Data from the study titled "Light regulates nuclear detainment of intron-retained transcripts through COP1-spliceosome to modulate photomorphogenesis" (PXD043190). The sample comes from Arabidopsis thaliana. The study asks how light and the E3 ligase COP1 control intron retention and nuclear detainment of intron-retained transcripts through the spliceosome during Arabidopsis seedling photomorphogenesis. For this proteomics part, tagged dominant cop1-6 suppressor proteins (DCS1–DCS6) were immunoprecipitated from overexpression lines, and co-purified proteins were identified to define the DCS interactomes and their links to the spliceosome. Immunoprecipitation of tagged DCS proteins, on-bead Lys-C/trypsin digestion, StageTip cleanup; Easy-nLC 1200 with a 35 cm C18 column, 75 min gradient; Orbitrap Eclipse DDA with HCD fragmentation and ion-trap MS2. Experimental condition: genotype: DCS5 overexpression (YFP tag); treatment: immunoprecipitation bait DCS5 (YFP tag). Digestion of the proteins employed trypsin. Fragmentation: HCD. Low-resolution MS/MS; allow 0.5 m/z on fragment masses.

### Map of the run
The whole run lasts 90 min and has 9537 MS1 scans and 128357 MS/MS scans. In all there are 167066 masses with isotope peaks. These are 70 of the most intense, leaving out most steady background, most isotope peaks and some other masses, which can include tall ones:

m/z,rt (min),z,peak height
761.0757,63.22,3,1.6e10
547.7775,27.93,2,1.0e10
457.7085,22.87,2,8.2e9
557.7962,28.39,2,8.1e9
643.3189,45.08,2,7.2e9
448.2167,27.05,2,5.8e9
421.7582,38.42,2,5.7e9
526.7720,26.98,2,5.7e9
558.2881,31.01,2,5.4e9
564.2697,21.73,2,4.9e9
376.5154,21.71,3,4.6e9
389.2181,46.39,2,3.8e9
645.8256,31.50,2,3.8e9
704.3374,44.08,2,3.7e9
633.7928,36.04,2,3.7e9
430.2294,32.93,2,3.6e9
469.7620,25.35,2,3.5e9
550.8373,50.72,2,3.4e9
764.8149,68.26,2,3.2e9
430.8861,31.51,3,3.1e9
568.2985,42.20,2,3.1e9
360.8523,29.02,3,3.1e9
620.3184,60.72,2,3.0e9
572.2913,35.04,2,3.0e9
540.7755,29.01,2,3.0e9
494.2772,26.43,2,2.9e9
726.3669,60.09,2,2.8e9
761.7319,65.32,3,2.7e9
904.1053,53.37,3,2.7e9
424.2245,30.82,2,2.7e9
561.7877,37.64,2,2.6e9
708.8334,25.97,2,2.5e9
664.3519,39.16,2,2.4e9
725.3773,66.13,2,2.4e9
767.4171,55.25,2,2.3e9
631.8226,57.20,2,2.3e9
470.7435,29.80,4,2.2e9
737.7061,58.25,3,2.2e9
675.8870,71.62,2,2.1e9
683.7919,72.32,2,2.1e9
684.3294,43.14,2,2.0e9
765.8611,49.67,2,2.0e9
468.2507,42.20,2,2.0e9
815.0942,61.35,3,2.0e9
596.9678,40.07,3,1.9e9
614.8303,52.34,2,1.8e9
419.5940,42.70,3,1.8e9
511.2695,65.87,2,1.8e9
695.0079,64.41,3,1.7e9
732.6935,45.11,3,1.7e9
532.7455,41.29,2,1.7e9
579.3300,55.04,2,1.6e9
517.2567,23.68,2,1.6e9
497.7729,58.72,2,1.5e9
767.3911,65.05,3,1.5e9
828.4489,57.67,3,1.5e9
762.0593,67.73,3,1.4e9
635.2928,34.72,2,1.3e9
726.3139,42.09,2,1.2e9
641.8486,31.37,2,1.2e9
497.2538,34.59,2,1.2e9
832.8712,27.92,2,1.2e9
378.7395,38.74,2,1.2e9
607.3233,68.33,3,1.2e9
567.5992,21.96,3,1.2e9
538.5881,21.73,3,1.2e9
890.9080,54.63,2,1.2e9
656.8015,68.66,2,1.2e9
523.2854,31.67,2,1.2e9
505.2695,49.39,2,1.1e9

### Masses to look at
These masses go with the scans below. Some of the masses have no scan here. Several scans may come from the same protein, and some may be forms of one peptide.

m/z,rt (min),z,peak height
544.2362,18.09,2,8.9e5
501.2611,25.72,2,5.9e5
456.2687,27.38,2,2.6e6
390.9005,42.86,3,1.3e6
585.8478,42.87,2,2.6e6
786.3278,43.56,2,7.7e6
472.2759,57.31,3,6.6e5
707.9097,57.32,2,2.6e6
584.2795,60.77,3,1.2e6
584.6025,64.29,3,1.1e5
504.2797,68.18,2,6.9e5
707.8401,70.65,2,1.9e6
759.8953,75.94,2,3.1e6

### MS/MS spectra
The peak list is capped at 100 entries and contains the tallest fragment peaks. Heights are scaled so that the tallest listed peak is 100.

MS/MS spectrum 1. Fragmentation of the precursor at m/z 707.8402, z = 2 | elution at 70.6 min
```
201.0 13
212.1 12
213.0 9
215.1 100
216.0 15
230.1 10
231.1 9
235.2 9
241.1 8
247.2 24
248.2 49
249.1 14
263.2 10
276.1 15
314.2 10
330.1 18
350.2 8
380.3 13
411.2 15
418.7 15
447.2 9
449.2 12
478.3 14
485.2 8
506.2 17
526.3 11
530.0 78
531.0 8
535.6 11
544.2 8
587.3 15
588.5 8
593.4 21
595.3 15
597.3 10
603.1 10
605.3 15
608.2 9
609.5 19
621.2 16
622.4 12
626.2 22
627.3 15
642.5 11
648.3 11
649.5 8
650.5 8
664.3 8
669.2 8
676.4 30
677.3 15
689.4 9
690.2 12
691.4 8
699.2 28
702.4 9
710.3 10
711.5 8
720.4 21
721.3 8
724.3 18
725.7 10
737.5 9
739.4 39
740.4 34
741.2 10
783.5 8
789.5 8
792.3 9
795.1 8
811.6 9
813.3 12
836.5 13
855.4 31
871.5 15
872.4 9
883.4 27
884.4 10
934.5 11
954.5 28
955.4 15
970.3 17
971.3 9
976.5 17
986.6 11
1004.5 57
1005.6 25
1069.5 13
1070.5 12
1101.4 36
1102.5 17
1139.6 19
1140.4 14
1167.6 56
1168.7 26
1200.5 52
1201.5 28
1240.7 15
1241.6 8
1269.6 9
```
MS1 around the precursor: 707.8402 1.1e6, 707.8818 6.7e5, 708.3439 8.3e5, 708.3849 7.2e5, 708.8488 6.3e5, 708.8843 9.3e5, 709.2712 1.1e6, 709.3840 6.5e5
Sequences that fit:
* TIVDDFKDYADL (prob. 99%)
Fragment assignments:
215.1 → b2
247.2 → y2
314.2 → b3
411.2 → b4-H2O
526.3 → b5-H2O
544.2 → b5
724.3 → y6
871.5 → y7
872.4 → y7 iso1
934.5 → b8
986.6 → y8
1101.4 → y9
1102.5 → y9 iso1
1200.5 → y10
1201.5 → y10 iso1

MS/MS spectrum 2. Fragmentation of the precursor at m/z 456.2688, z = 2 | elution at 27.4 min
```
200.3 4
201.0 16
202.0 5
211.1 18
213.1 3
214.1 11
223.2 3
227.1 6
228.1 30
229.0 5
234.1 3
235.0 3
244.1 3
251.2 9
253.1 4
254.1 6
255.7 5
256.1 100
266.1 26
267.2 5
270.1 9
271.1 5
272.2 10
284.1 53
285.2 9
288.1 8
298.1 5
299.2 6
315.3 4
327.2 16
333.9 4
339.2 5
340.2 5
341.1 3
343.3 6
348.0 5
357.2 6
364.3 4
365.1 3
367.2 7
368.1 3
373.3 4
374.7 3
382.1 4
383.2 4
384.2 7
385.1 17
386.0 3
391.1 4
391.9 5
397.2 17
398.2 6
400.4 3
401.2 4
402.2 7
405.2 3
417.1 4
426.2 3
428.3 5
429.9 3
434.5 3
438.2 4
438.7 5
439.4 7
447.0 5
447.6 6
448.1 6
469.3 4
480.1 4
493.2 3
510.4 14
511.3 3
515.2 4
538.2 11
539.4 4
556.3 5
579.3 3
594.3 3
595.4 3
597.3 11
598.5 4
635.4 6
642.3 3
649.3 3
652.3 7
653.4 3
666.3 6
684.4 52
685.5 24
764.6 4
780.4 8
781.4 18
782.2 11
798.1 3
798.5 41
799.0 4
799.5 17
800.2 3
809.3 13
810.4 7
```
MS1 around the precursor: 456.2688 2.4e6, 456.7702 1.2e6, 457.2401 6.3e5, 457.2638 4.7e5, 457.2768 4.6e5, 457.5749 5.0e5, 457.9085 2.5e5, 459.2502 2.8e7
Sequences that fit:
* LNSSLIHK (prob. 99%)
Fragment assignments:
211.1 → b2-NH3
228.1 → b2
256.1 → y4^2
266.1 → y2-H2O
284.1 → y2
384.2 → b4-H2O
385.1 → b4-NH3
386.0 → b4-NH3 iso1
397.2 → y3
398.2 → y3 iso1
402.2 → b4
510.4 → y4
511.3 → y4 iso1
597.3 → y5
598.5 → y5 iso1
666.3 → y6-H2O
684.4 → y6
685.5 → y6 iso1
780.4 → y7-H2O
781.4 → y7-NH3
782.2 → y7-NH3 iso1
798.5 → y7

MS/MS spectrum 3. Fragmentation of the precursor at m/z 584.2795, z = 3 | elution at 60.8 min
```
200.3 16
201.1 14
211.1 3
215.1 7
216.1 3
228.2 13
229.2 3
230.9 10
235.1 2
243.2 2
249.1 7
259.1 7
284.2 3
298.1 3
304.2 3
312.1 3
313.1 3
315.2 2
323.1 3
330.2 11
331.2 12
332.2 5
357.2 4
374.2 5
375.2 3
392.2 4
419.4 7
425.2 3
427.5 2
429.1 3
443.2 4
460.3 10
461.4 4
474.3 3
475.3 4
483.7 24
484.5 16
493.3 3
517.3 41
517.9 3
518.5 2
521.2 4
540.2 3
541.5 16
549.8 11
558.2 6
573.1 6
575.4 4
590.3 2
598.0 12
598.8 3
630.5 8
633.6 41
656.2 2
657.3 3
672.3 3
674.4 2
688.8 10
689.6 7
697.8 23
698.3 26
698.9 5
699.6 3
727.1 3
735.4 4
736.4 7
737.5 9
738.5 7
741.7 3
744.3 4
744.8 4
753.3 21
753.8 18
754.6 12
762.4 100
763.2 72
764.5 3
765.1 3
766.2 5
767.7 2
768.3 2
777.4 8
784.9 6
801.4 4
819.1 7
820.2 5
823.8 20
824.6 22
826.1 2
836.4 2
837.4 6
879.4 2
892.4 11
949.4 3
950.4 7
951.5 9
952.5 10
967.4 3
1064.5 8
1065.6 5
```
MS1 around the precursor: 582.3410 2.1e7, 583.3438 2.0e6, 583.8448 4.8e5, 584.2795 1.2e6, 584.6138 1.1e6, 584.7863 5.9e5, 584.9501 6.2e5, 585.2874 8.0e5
Sequences that fit:
* NIEEAIDEYVDERR (prob. 99%)
Fragment assignments:
200.3 → a2
228.2 → b2
230.9 → y3^2
331.2 → y2
357.2 → b3
460.3 → y3
483.7 → y7^2
541.5 → y8^2
575.4 → y4
598.0 → y9^2
633.6 → y10^2
674.4 → y5
688.8 → y11-H2O^2
698.3 → y11^2
762.4 → y12^2
837.4 → y6

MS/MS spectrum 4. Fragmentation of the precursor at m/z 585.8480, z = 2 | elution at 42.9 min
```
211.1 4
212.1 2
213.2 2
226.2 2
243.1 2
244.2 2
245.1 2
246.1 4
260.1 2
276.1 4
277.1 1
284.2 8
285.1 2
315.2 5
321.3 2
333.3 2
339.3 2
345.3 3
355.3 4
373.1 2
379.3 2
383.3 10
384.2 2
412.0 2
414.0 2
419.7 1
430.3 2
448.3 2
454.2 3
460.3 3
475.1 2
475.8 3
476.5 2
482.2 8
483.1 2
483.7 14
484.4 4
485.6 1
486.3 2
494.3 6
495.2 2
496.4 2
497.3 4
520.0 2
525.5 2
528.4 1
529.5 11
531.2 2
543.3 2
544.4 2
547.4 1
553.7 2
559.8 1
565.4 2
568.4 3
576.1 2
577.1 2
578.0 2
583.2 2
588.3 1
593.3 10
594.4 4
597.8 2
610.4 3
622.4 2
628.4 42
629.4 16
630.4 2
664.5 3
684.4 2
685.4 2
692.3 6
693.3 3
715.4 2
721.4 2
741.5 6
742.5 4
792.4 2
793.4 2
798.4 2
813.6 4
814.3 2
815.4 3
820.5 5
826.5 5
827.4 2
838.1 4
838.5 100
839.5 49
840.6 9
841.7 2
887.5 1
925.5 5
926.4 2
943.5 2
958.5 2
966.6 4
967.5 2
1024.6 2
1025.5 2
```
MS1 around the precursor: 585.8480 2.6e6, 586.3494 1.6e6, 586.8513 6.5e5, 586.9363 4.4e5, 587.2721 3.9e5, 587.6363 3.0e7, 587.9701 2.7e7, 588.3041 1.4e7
Sequences that fit:
* GFKPLPADVVK (prob. 99%)
Fragment assignments:
246.1 → y2
315.2 → b3-H2O
345.3 → y3
460.3 → y4
483.7 → y9^2
543.3 → b5
610.4 → y6-H2O
622.4 → b6-H2O
628.4 → y6
629.4 → y6 iso1
741.5 → y7
742.5 → y7 iso1
820.5 → y8-H2O
826.5 → b8
827.4 → b8 iso1
838.5 → y8
839.5 → y8 iso1
925.5 → b9
926.4 → b9 iso1
966.6 → y9
967.5 → y9 iso1

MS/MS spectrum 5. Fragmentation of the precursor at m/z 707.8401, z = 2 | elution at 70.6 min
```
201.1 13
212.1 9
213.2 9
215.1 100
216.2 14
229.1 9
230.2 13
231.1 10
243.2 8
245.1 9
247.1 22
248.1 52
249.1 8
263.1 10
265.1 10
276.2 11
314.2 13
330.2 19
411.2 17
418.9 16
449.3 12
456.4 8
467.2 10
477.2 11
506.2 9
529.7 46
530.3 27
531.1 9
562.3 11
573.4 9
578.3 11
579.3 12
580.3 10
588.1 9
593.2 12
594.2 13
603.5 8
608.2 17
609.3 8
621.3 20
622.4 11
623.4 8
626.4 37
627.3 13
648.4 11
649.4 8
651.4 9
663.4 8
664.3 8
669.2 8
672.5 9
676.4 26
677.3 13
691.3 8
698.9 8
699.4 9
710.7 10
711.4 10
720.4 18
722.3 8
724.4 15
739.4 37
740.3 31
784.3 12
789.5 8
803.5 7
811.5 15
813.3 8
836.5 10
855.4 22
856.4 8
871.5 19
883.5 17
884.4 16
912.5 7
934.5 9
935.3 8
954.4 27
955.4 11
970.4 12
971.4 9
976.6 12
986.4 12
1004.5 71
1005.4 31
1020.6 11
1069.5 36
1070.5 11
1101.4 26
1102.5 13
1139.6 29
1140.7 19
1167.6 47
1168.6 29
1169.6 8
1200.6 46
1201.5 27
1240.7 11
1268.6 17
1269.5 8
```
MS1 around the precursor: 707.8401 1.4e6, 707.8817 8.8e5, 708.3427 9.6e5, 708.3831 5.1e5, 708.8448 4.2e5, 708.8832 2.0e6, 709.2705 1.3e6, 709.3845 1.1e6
The same precursor as scan 1 and at about the same time. The peaks in common include that scan's b3, b8, y2, y6, y7, y8, y9 and y10.
Sequences that fit:
* TIVDDFKDYADL (prob. 99%)
Fragment assignments:
215.1 → b2
229.1 → y2-H2O
247.1 → y2
314.2 → b3
411.2 → b4-H2O
663.4 → a6
691.3 → b6
698.9 → precursor-H2O^2
724.4 → y6
871.5 → y7
934.5 → b8
986.4 → y8
1101.4 → y9
1102.5 → y9 iso1
1200.6 → y10
1201.5 → y10 iso1

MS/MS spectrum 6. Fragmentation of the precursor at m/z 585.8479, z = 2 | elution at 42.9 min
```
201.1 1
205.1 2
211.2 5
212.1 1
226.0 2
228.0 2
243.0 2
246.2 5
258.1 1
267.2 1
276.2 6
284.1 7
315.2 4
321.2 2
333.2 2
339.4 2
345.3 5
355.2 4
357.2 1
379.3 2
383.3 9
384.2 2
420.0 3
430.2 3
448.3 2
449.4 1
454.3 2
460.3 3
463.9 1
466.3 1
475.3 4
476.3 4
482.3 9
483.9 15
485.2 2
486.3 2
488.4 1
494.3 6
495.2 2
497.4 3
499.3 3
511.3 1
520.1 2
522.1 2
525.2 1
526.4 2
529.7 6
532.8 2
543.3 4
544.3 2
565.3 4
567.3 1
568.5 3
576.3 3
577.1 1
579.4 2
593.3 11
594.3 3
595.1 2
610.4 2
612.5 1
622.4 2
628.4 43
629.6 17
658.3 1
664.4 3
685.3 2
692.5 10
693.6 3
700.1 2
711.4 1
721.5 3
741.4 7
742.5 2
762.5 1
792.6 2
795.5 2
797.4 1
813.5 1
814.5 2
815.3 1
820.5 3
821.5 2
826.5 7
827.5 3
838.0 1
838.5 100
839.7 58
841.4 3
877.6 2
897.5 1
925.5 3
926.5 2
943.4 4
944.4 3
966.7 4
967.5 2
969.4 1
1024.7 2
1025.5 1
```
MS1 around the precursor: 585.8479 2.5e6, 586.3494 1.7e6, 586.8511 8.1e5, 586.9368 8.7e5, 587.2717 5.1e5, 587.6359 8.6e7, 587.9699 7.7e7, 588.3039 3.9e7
Same precursor as scan 4 and at about the same time. The peaks in common include that scan's y2, y3, y4, y6, y7, y8, y9 and y9^2.
Sequences that fit:
* GFKPLPADVVK (prob. 99%)
Fragment assignments:
246.2 → y2
315.2 → b3-H2O
345.3 → y3
430.2 → b4
460.3 → y4
483.9 → y9^2
543.3 → b5
544.3 → b5 iso1
628.4 → y6
629.6 → y6 iso1
741.4 → y7
742.5 → y7 iso1
820.5 → y8-H2O
826.5 → b8
827.5 → b8 iso1
838.5 → y8
839.7 → y8 iso1
925.5 → b9
966.7 → y9
967.5 → y9 iso1
1024.7 → b10
1025.5 → b10 iso1

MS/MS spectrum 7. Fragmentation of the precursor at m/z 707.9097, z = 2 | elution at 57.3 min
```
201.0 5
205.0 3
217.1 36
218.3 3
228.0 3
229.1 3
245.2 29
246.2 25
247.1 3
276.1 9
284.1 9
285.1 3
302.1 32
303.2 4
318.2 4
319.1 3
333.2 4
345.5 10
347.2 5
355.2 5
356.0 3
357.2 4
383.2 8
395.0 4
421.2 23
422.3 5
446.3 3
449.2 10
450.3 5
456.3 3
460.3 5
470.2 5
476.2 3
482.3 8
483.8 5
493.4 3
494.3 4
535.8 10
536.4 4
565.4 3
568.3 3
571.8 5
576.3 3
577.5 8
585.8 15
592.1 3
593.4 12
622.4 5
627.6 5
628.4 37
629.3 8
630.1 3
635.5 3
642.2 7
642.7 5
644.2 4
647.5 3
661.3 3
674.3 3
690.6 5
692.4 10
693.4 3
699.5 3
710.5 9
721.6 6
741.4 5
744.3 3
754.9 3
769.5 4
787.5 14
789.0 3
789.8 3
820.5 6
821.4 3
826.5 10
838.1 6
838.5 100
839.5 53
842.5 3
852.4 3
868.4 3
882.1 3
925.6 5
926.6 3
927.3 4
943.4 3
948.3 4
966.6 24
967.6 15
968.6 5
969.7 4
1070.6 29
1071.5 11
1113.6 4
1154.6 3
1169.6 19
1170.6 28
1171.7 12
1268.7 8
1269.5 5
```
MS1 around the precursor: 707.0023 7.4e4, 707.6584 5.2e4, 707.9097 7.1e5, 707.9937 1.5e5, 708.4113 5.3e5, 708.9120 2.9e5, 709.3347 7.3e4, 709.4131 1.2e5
Relative to scan 4, this peptide measures about 244.12 Da heavier. Recurring here: scan 4's y2, y4, y6, y7, y8 and y9. Moved by the same mass: that scan's b5 to 787.5 (b7 here), b8 to 1070.6 (b10 here), b9 to 1169.6 (b11 here).
Sequences that fit:
* MLGFKPLPADVVK (prob. 99%)
Fragment assignments:
217.1 → a2
245.2 → b2
246.2 → y2
284.1 → b3-H2O
302.1 → b3
421.2 → a4
449.2 → b4
460.3 → y4
535.8 → b10^2
585.8 → y11^2 or b11^2
628.4 → y6
629.3 → y6 iso1
674.3 → b6
741.4 → y7
769.5 → b7-H2O
787.5 → b7
820.5 → y8-H2O
838.5 → y8
839.5 → y8 iso1
966.6 → y9
967.6 → y9 iso1
1070.6 → b10
1071.5 → b10 iso1
1113.6 → y10
1169.6 → b11
1170.6 → y11
1171.7 → y11 iso1
1268.7 → b12
1269.5 → b12 iso1

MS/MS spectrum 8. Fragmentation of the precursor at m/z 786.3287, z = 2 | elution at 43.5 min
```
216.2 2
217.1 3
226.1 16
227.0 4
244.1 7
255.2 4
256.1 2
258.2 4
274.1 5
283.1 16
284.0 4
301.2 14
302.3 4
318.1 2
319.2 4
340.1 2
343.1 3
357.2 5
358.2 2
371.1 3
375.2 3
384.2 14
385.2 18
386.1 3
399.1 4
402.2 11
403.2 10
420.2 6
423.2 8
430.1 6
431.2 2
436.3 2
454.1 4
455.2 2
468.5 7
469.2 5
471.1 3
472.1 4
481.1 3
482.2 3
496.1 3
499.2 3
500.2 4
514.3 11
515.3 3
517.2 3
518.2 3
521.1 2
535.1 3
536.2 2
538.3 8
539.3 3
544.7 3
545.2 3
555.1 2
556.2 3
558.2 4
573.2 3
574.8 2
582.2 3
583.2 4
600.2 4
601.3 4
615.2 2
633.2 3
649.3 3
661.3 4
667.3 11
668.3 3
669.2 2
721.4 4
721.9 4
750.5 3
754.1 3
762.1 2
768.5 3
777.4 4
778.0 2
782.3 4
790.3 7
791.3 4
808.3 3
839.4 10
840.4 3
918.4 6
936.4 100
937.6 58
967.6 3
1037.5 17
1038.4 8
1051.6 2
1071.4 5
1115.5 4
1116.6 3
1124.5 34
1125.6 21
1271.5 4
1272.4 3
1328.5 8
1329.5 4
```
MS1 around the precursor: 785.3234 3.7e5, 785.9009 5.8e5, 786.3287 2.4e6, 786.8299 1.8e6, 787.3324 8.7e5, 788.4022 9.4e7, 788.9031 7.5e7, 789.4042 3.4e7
Sequences that fit:
* ENGFSTPGDEDFEK (prob. 99%)
Fragment assignments:
216.2 → a2
226.1 → b2-H2O
244.1 → b2
258.2 → y2-H2O
283.1 → b3-H2O
301.2 → b3
423.2 → y3
430.1 → b4-H2O
517.2 → b5-H2O
518.2 → b5-NH3
538.3 → y4
539.3 → y4 iso1
649.3 → y5-H2O
667.3 → y5
668.3 → y5 iso1
782.3 → y6
790.3 → b8
791.3 → b8 iso1
839.4 → y7
840.4 → y7 iso1
918.4 → y8-H2O
936.4 → y8
937.6 → y8 iso1
1037.5 → y9
1038.4 → y9 iso1
1124.5 → y10
1125.6 → y10 iso1
1271.5 → y11
1272.4 → y11 iso1
1328.5 → y12
1329.5 → y12 iso1

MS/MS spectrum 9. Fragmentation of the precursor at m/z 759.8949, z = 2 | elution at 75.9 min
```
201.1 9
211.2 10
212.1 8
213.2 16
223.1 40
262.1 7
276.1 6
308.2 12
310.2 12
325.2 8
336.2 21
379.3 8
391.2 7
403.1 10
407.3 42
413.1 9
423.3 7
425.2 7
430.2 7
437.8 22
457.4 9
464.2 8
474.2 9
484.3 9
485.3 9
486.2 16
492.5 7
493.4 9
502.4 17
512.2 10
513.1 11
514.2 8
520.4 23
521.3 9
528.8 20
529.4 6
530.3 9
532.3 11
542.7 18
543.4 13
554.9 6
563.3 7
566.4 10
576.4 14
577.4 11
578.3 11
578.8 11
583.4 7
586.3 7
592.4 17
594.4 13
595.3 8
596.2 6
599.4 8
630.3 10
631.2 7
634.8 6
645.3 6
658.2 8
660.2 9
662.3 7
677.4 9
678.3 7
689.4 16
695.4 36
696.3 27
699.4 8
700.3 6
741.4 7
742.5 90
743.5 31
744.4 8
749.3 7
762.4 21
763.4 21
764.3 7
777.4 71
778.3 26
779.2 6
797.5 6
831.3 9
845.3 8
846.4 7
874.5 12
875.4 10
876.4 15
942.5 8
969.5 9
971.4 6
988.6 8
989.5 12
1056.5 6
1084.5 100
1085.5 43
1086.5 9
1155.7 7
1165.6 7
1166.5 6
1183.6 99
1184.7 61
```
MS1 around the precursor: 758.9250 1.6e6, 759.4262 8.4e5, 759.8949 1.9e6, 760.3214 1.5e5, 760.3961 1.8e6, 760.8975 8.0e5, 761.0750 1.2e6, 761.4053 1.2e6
Sequences that fit:
* FKDGDDVPPLVIGF (prob. 99%)
Fragment assignments:
223.1 → y2
276.1 → b2
336.2 → y3
391.2 → b3
430.2 → b4-H2O
563.3 → b5
645.3 → y6
660.2 → b6-H2O
677.4 → b13^2 or y13-H2O^2
678.3 → b6
742.5 → y7
743.5 → y7 iso1
777.4 → b7
778.3 → b7 iso1
874.5 → b8
971.4 → b9
1084.5 → b10
1085.5 → b10 iso1
1155.7 → a11
1165.6 → b11-H2O
1183.6 → b11
1184.7 → b11 iso1

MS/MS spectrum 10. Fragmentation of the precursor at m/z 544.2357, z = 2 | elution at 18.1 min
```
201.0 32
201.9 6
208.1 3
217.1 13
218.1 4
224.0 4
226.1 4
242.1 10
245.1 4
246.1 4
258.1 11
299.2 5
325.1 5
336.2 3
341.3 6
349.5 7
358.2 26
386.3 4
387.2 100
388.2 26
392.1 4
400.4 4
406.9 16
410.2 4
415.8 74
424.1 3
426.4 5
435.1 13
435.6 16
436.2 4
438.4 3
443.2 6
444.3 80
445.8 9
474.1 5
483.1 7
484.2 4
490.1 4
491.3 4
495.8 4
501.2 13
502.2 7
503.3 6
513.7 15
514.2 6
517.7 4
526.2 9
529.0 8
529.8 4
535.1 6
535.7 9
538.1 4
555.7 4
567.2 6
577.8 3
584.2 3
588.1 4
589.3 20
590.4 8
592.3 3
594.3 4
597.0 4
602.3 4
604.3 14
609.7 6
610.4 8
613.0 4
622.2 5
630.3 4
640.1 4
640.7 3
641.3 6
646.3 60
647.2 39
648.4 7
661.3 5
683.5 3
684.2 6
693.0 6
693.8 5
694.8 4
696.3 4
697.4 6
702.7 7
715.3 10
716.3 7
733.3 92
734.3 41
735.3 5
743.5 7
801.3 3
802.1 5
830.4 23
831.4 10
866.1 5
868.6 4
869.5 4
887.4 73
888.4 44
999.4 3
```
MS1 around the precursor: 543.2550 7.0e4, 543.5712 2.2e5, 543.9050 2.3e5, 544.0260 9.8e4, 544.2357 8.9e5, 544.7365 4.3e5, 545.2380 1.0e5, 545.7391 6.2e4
Sequences that fit:
* AEGPSGSDPDR (prob. 99%)
Fragment assignments:
201.0 → b2
258.1 → b3
358.2 → y7-H2O^2
387.2 → y3
388.2 → y3 iso1
406.9 → y8-H2O^2
415.8 → y8^2
444.3 → y9^2
502.2 → y4
589.3 → y5
590.4 → y5 iso1
646.3 → y6
715.3 → y7-H2O
733.3 → y7
734.3 → y7 iso1
830.4 → y8
831.4 → y8 iso1
887.4 → y9
888.4 → y9 iso1
999.4 → y10-NH3

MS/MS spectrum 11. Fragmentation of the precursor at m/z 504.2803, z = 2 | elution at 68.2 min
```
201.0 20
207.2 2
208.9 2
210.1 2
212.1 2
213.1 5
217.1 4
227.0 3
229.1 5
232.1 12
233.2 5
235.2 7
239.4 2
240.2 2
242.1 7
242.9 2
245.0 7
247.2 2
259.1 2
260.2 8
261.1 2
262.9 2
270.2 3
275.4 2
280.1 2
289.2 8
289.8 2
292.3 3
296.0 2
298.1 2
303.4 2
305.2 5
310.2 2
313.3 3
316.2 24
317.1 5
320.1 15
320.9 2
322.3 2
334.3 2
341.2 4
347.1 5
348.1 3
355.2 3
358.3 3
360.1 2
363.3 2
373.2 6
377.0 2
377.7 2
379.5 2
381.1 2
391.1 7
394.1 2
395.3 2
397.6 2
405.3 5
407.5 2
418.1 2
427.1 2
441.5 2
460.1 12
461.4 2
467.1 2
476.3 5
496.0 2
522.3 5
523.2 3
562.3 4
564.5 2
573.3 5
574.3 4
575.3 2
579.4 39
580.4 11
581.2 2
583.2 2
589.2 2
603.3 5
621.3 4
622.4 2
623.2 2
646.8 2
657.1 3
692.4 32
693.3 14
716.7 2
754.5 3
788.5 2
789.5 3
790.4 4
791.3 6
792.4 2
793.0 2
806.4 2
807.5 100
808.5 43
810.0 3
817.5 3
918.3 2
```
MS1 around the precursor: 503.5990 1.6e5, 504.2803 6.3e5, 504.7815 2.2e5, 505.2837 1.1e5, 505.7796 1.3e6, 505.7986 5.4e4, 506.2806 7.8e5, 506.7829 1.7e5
Sequences that fit:
* SIDLGSIFR (prob. 85%)
Fragment assignments:
201.0 → b2
316.2 → b3
322.3 → y2
522.3 → y4
562.3 → y5-NH3
573.3 → b6
579.4 → y5
580.4 → y5 iso1
692.4 → y6
693.3 → y6 iso1
789.5 → y7-H2O
790.4 → y7-NH3
807.5 → y7
808.5 → y7 iso1

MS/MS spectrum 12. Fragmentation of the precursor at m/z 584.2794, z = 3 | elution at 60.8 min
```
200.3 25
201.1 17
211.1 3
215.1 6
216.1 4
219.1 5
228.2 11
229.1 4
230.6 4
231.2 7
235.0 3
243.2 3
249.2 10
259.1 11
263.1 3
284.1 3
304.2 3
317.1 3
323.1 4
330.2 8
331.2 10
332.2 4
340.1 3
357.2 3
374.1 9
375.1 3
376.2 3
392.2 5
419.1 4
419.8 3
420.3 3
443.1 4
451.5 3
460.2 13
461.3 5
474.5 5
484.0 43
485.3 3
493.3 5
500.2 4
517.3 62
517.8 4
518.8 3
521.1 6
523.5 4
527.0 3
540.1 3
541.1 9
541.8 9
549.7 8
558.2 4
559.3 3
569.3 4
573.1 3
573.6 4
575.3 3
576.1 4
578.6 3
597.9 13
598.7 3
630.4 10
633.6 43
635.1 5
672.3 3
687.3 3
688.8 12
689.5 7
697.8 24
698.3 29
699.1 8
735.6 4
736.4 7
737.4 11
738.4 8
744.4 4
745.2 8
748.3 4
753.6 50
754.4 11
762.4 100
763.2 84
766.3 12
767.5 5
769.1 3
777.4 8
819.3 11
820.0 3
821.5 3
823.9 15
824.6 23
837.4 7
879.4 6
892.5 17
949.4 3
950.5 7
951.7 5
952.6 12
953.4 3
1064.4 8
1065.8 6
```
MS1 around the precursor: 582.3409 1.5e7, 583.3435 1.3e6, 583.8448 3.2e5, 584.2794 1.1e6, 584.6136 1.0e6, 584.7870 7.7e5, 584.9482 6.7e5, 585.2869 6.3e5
The same precursor as scan 3 and at about the same time. Shared peaks include scan 3's y4, y6, y7^2, y8^2, y9^2, y10^2, y11^2 and y12^2.
Sequences that fit:
* NIEEAIDEYVDERR (prob. 99%)
Fragment assignments:
228.2 → b2
331.2 → y2
357.2 → b3
460.2 → y3
461.3 → y3 iso1
484.0 → y7^2
541.1 → y8^2
575.3 → y4
597.9 → y9^2
633.6 → y10^2
688.8 → y11-H2O^2
698.3 → y11^2
753.6 → y12-H2O^2
762.4 → y12^2
819.3 → y13^2 or y6-H2O
837.4 → y6

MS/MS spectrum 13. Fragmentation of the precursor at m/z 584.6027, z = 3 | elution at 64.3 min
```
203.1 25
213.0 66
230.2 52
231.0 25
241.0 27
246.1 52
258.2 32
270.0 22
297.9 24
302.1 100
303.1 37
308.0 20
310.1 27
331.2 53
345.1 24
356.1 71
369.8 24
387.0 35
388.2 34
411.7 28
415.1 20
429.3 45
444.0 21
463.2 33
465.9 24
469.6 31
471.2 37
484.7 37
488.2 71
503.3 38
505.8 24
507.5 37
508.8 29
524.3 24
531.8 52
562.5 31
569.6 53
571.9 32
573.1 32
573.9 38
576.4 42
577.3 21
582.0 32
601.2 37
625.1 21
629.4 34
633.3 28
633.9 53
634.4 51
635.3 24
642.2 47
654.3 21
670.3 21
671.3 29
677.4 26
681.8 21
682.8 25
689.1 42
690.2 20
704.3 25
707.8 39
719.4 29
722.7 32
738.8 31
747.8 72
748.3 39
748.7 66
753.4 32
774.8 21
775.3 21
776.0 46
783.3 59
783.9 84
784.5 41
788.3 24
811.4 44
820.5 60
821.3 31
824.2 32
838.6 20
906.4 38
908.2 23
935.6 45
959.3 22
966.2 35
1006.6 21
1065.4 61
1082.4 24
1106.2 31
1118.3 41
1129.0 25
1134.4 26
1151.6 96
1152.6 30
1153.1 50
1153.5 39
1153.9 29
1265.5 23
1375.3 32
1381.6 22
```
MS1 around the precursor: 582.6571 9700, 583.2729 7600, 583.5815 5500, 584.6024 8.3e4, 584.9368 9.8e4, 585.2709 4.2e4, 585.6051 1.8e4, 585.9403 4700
Sequences that fit:
* WADDLSEDWKEMVK (prob. 99%)
Fragment assignments:
230.2 → a2
246.1 → y2
258.2 → b2
345.1 → a3
488.2 → b4
576.4 → y9^2
601.2 → b5
633.3 → y10^2
634.4 → y5
635.3 → y5 iso1
670.3 → b6-H2O
747.8 → y12^2
783.3 → y13^2
820.5 → y6
935.6 → y7
1118.3 → b9
1151.6 → y9
1152.6 → y9 iso1

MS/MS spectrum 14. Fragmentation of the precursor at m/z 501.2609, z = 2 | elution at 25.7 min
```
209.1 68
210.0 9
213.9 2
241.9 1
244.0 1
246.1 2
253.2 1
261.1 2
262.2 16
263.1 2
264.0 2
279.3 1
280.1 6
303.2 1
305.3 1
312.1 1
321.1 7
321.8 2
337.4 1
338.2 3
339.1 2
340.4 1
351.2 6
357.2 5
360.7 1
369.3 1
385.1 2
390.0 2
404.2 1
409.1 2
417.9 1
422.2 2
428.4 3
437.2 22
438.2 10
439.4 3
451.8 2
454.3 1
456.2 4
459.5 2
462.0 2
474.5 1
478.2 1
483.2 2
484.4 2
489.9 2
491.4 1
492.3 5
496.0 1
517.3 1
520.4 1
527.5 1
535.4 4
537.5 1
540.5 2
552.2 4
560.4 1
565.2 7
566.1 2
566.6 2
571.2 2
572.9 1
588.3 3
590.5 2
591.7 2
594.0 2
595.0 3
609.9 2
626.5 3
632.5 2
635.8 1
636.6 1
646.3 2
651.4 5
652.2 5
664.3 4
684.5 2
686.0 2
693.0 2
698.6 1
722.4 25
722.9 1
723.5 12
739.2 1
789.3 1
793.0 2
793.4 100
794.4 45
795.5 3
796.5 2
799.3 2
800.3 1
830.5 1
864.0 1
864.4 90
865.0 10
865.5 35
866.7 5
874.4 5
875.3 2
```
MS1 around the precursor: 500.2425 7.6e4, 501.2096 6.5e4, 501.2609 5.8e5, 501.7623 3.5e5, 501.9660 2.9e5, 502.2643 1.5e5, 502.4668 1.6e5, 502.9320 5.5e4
Sequences that fit:
* HAAAVDVYR (prob. 99%)
Fragment assignments:
209.1 → b2
262.2 → b3-H2O
280.1 → b3
321.1 → y2-NH3
338.2 → y2
351.2 → b4
422.2 → a5
437.2 → y3
492.3 → precursor-H2O^2
552.2 → y4
565.2 → b6
566.1 → b6 iso1
651.4 → y5
664.3 → b7
722.4 → y6
793.4 → y7
794.4 → y7 iso1
864.4 → y8

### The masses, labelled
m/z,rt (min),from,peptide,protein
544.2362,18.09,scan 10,AEGPSGSDPDR,GLYK
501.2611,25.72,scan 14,HAAAVDVYR,TGG1
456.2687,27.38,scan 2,LNSSLIHK,MO1
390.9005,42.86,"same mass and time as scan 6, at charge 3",GFKPLPADVVK,GLYK
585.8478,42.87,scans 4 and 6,GFKPLPADVVK,GLYK
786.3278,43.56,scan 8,ENGFSTPGDEDFEK,TGG1
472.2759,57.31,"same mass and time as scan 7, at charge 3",MLGFKPLPADVVK,GLYK
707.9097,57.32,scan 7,MLGFKPLPADVVK,GLYK
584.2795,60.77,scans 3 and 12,NIEEAIDEYVDERR,MO1
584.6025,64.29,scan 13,WADDLSEDWKEMVK,MO1
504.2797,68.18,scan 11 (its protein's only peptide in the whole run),SIDLGSIFR,T4M14.9 (rests on one peptide)
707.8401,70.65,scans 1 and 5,TIVDDFKDYADL,TGG1
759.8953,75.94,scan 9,FKDGDDVPPLVIGF,GLYK

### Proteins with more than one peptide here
- Scans 1, 5, 8 and 14: 3 peptides of Myrosinase 1 (TGG1, P37702). These scans cover residues 177-188, 252-260 and 420-433 of its 541 residues.
- Scans 2, 3, 12 and 13: 3 peptides of Monooxygenase 1 (MO1, O81815). These scans cover residues 66-73, 239-252 and 333-346 of its 397 residues.
- Scans 4, 6, 7, 9 and 10: 4 peptides of D-glycerate 3-kinase, chloroplastic (GLYK, Q944I4). These scans cover residues 200-213, 336-348 and 430-440 of its 456 residues.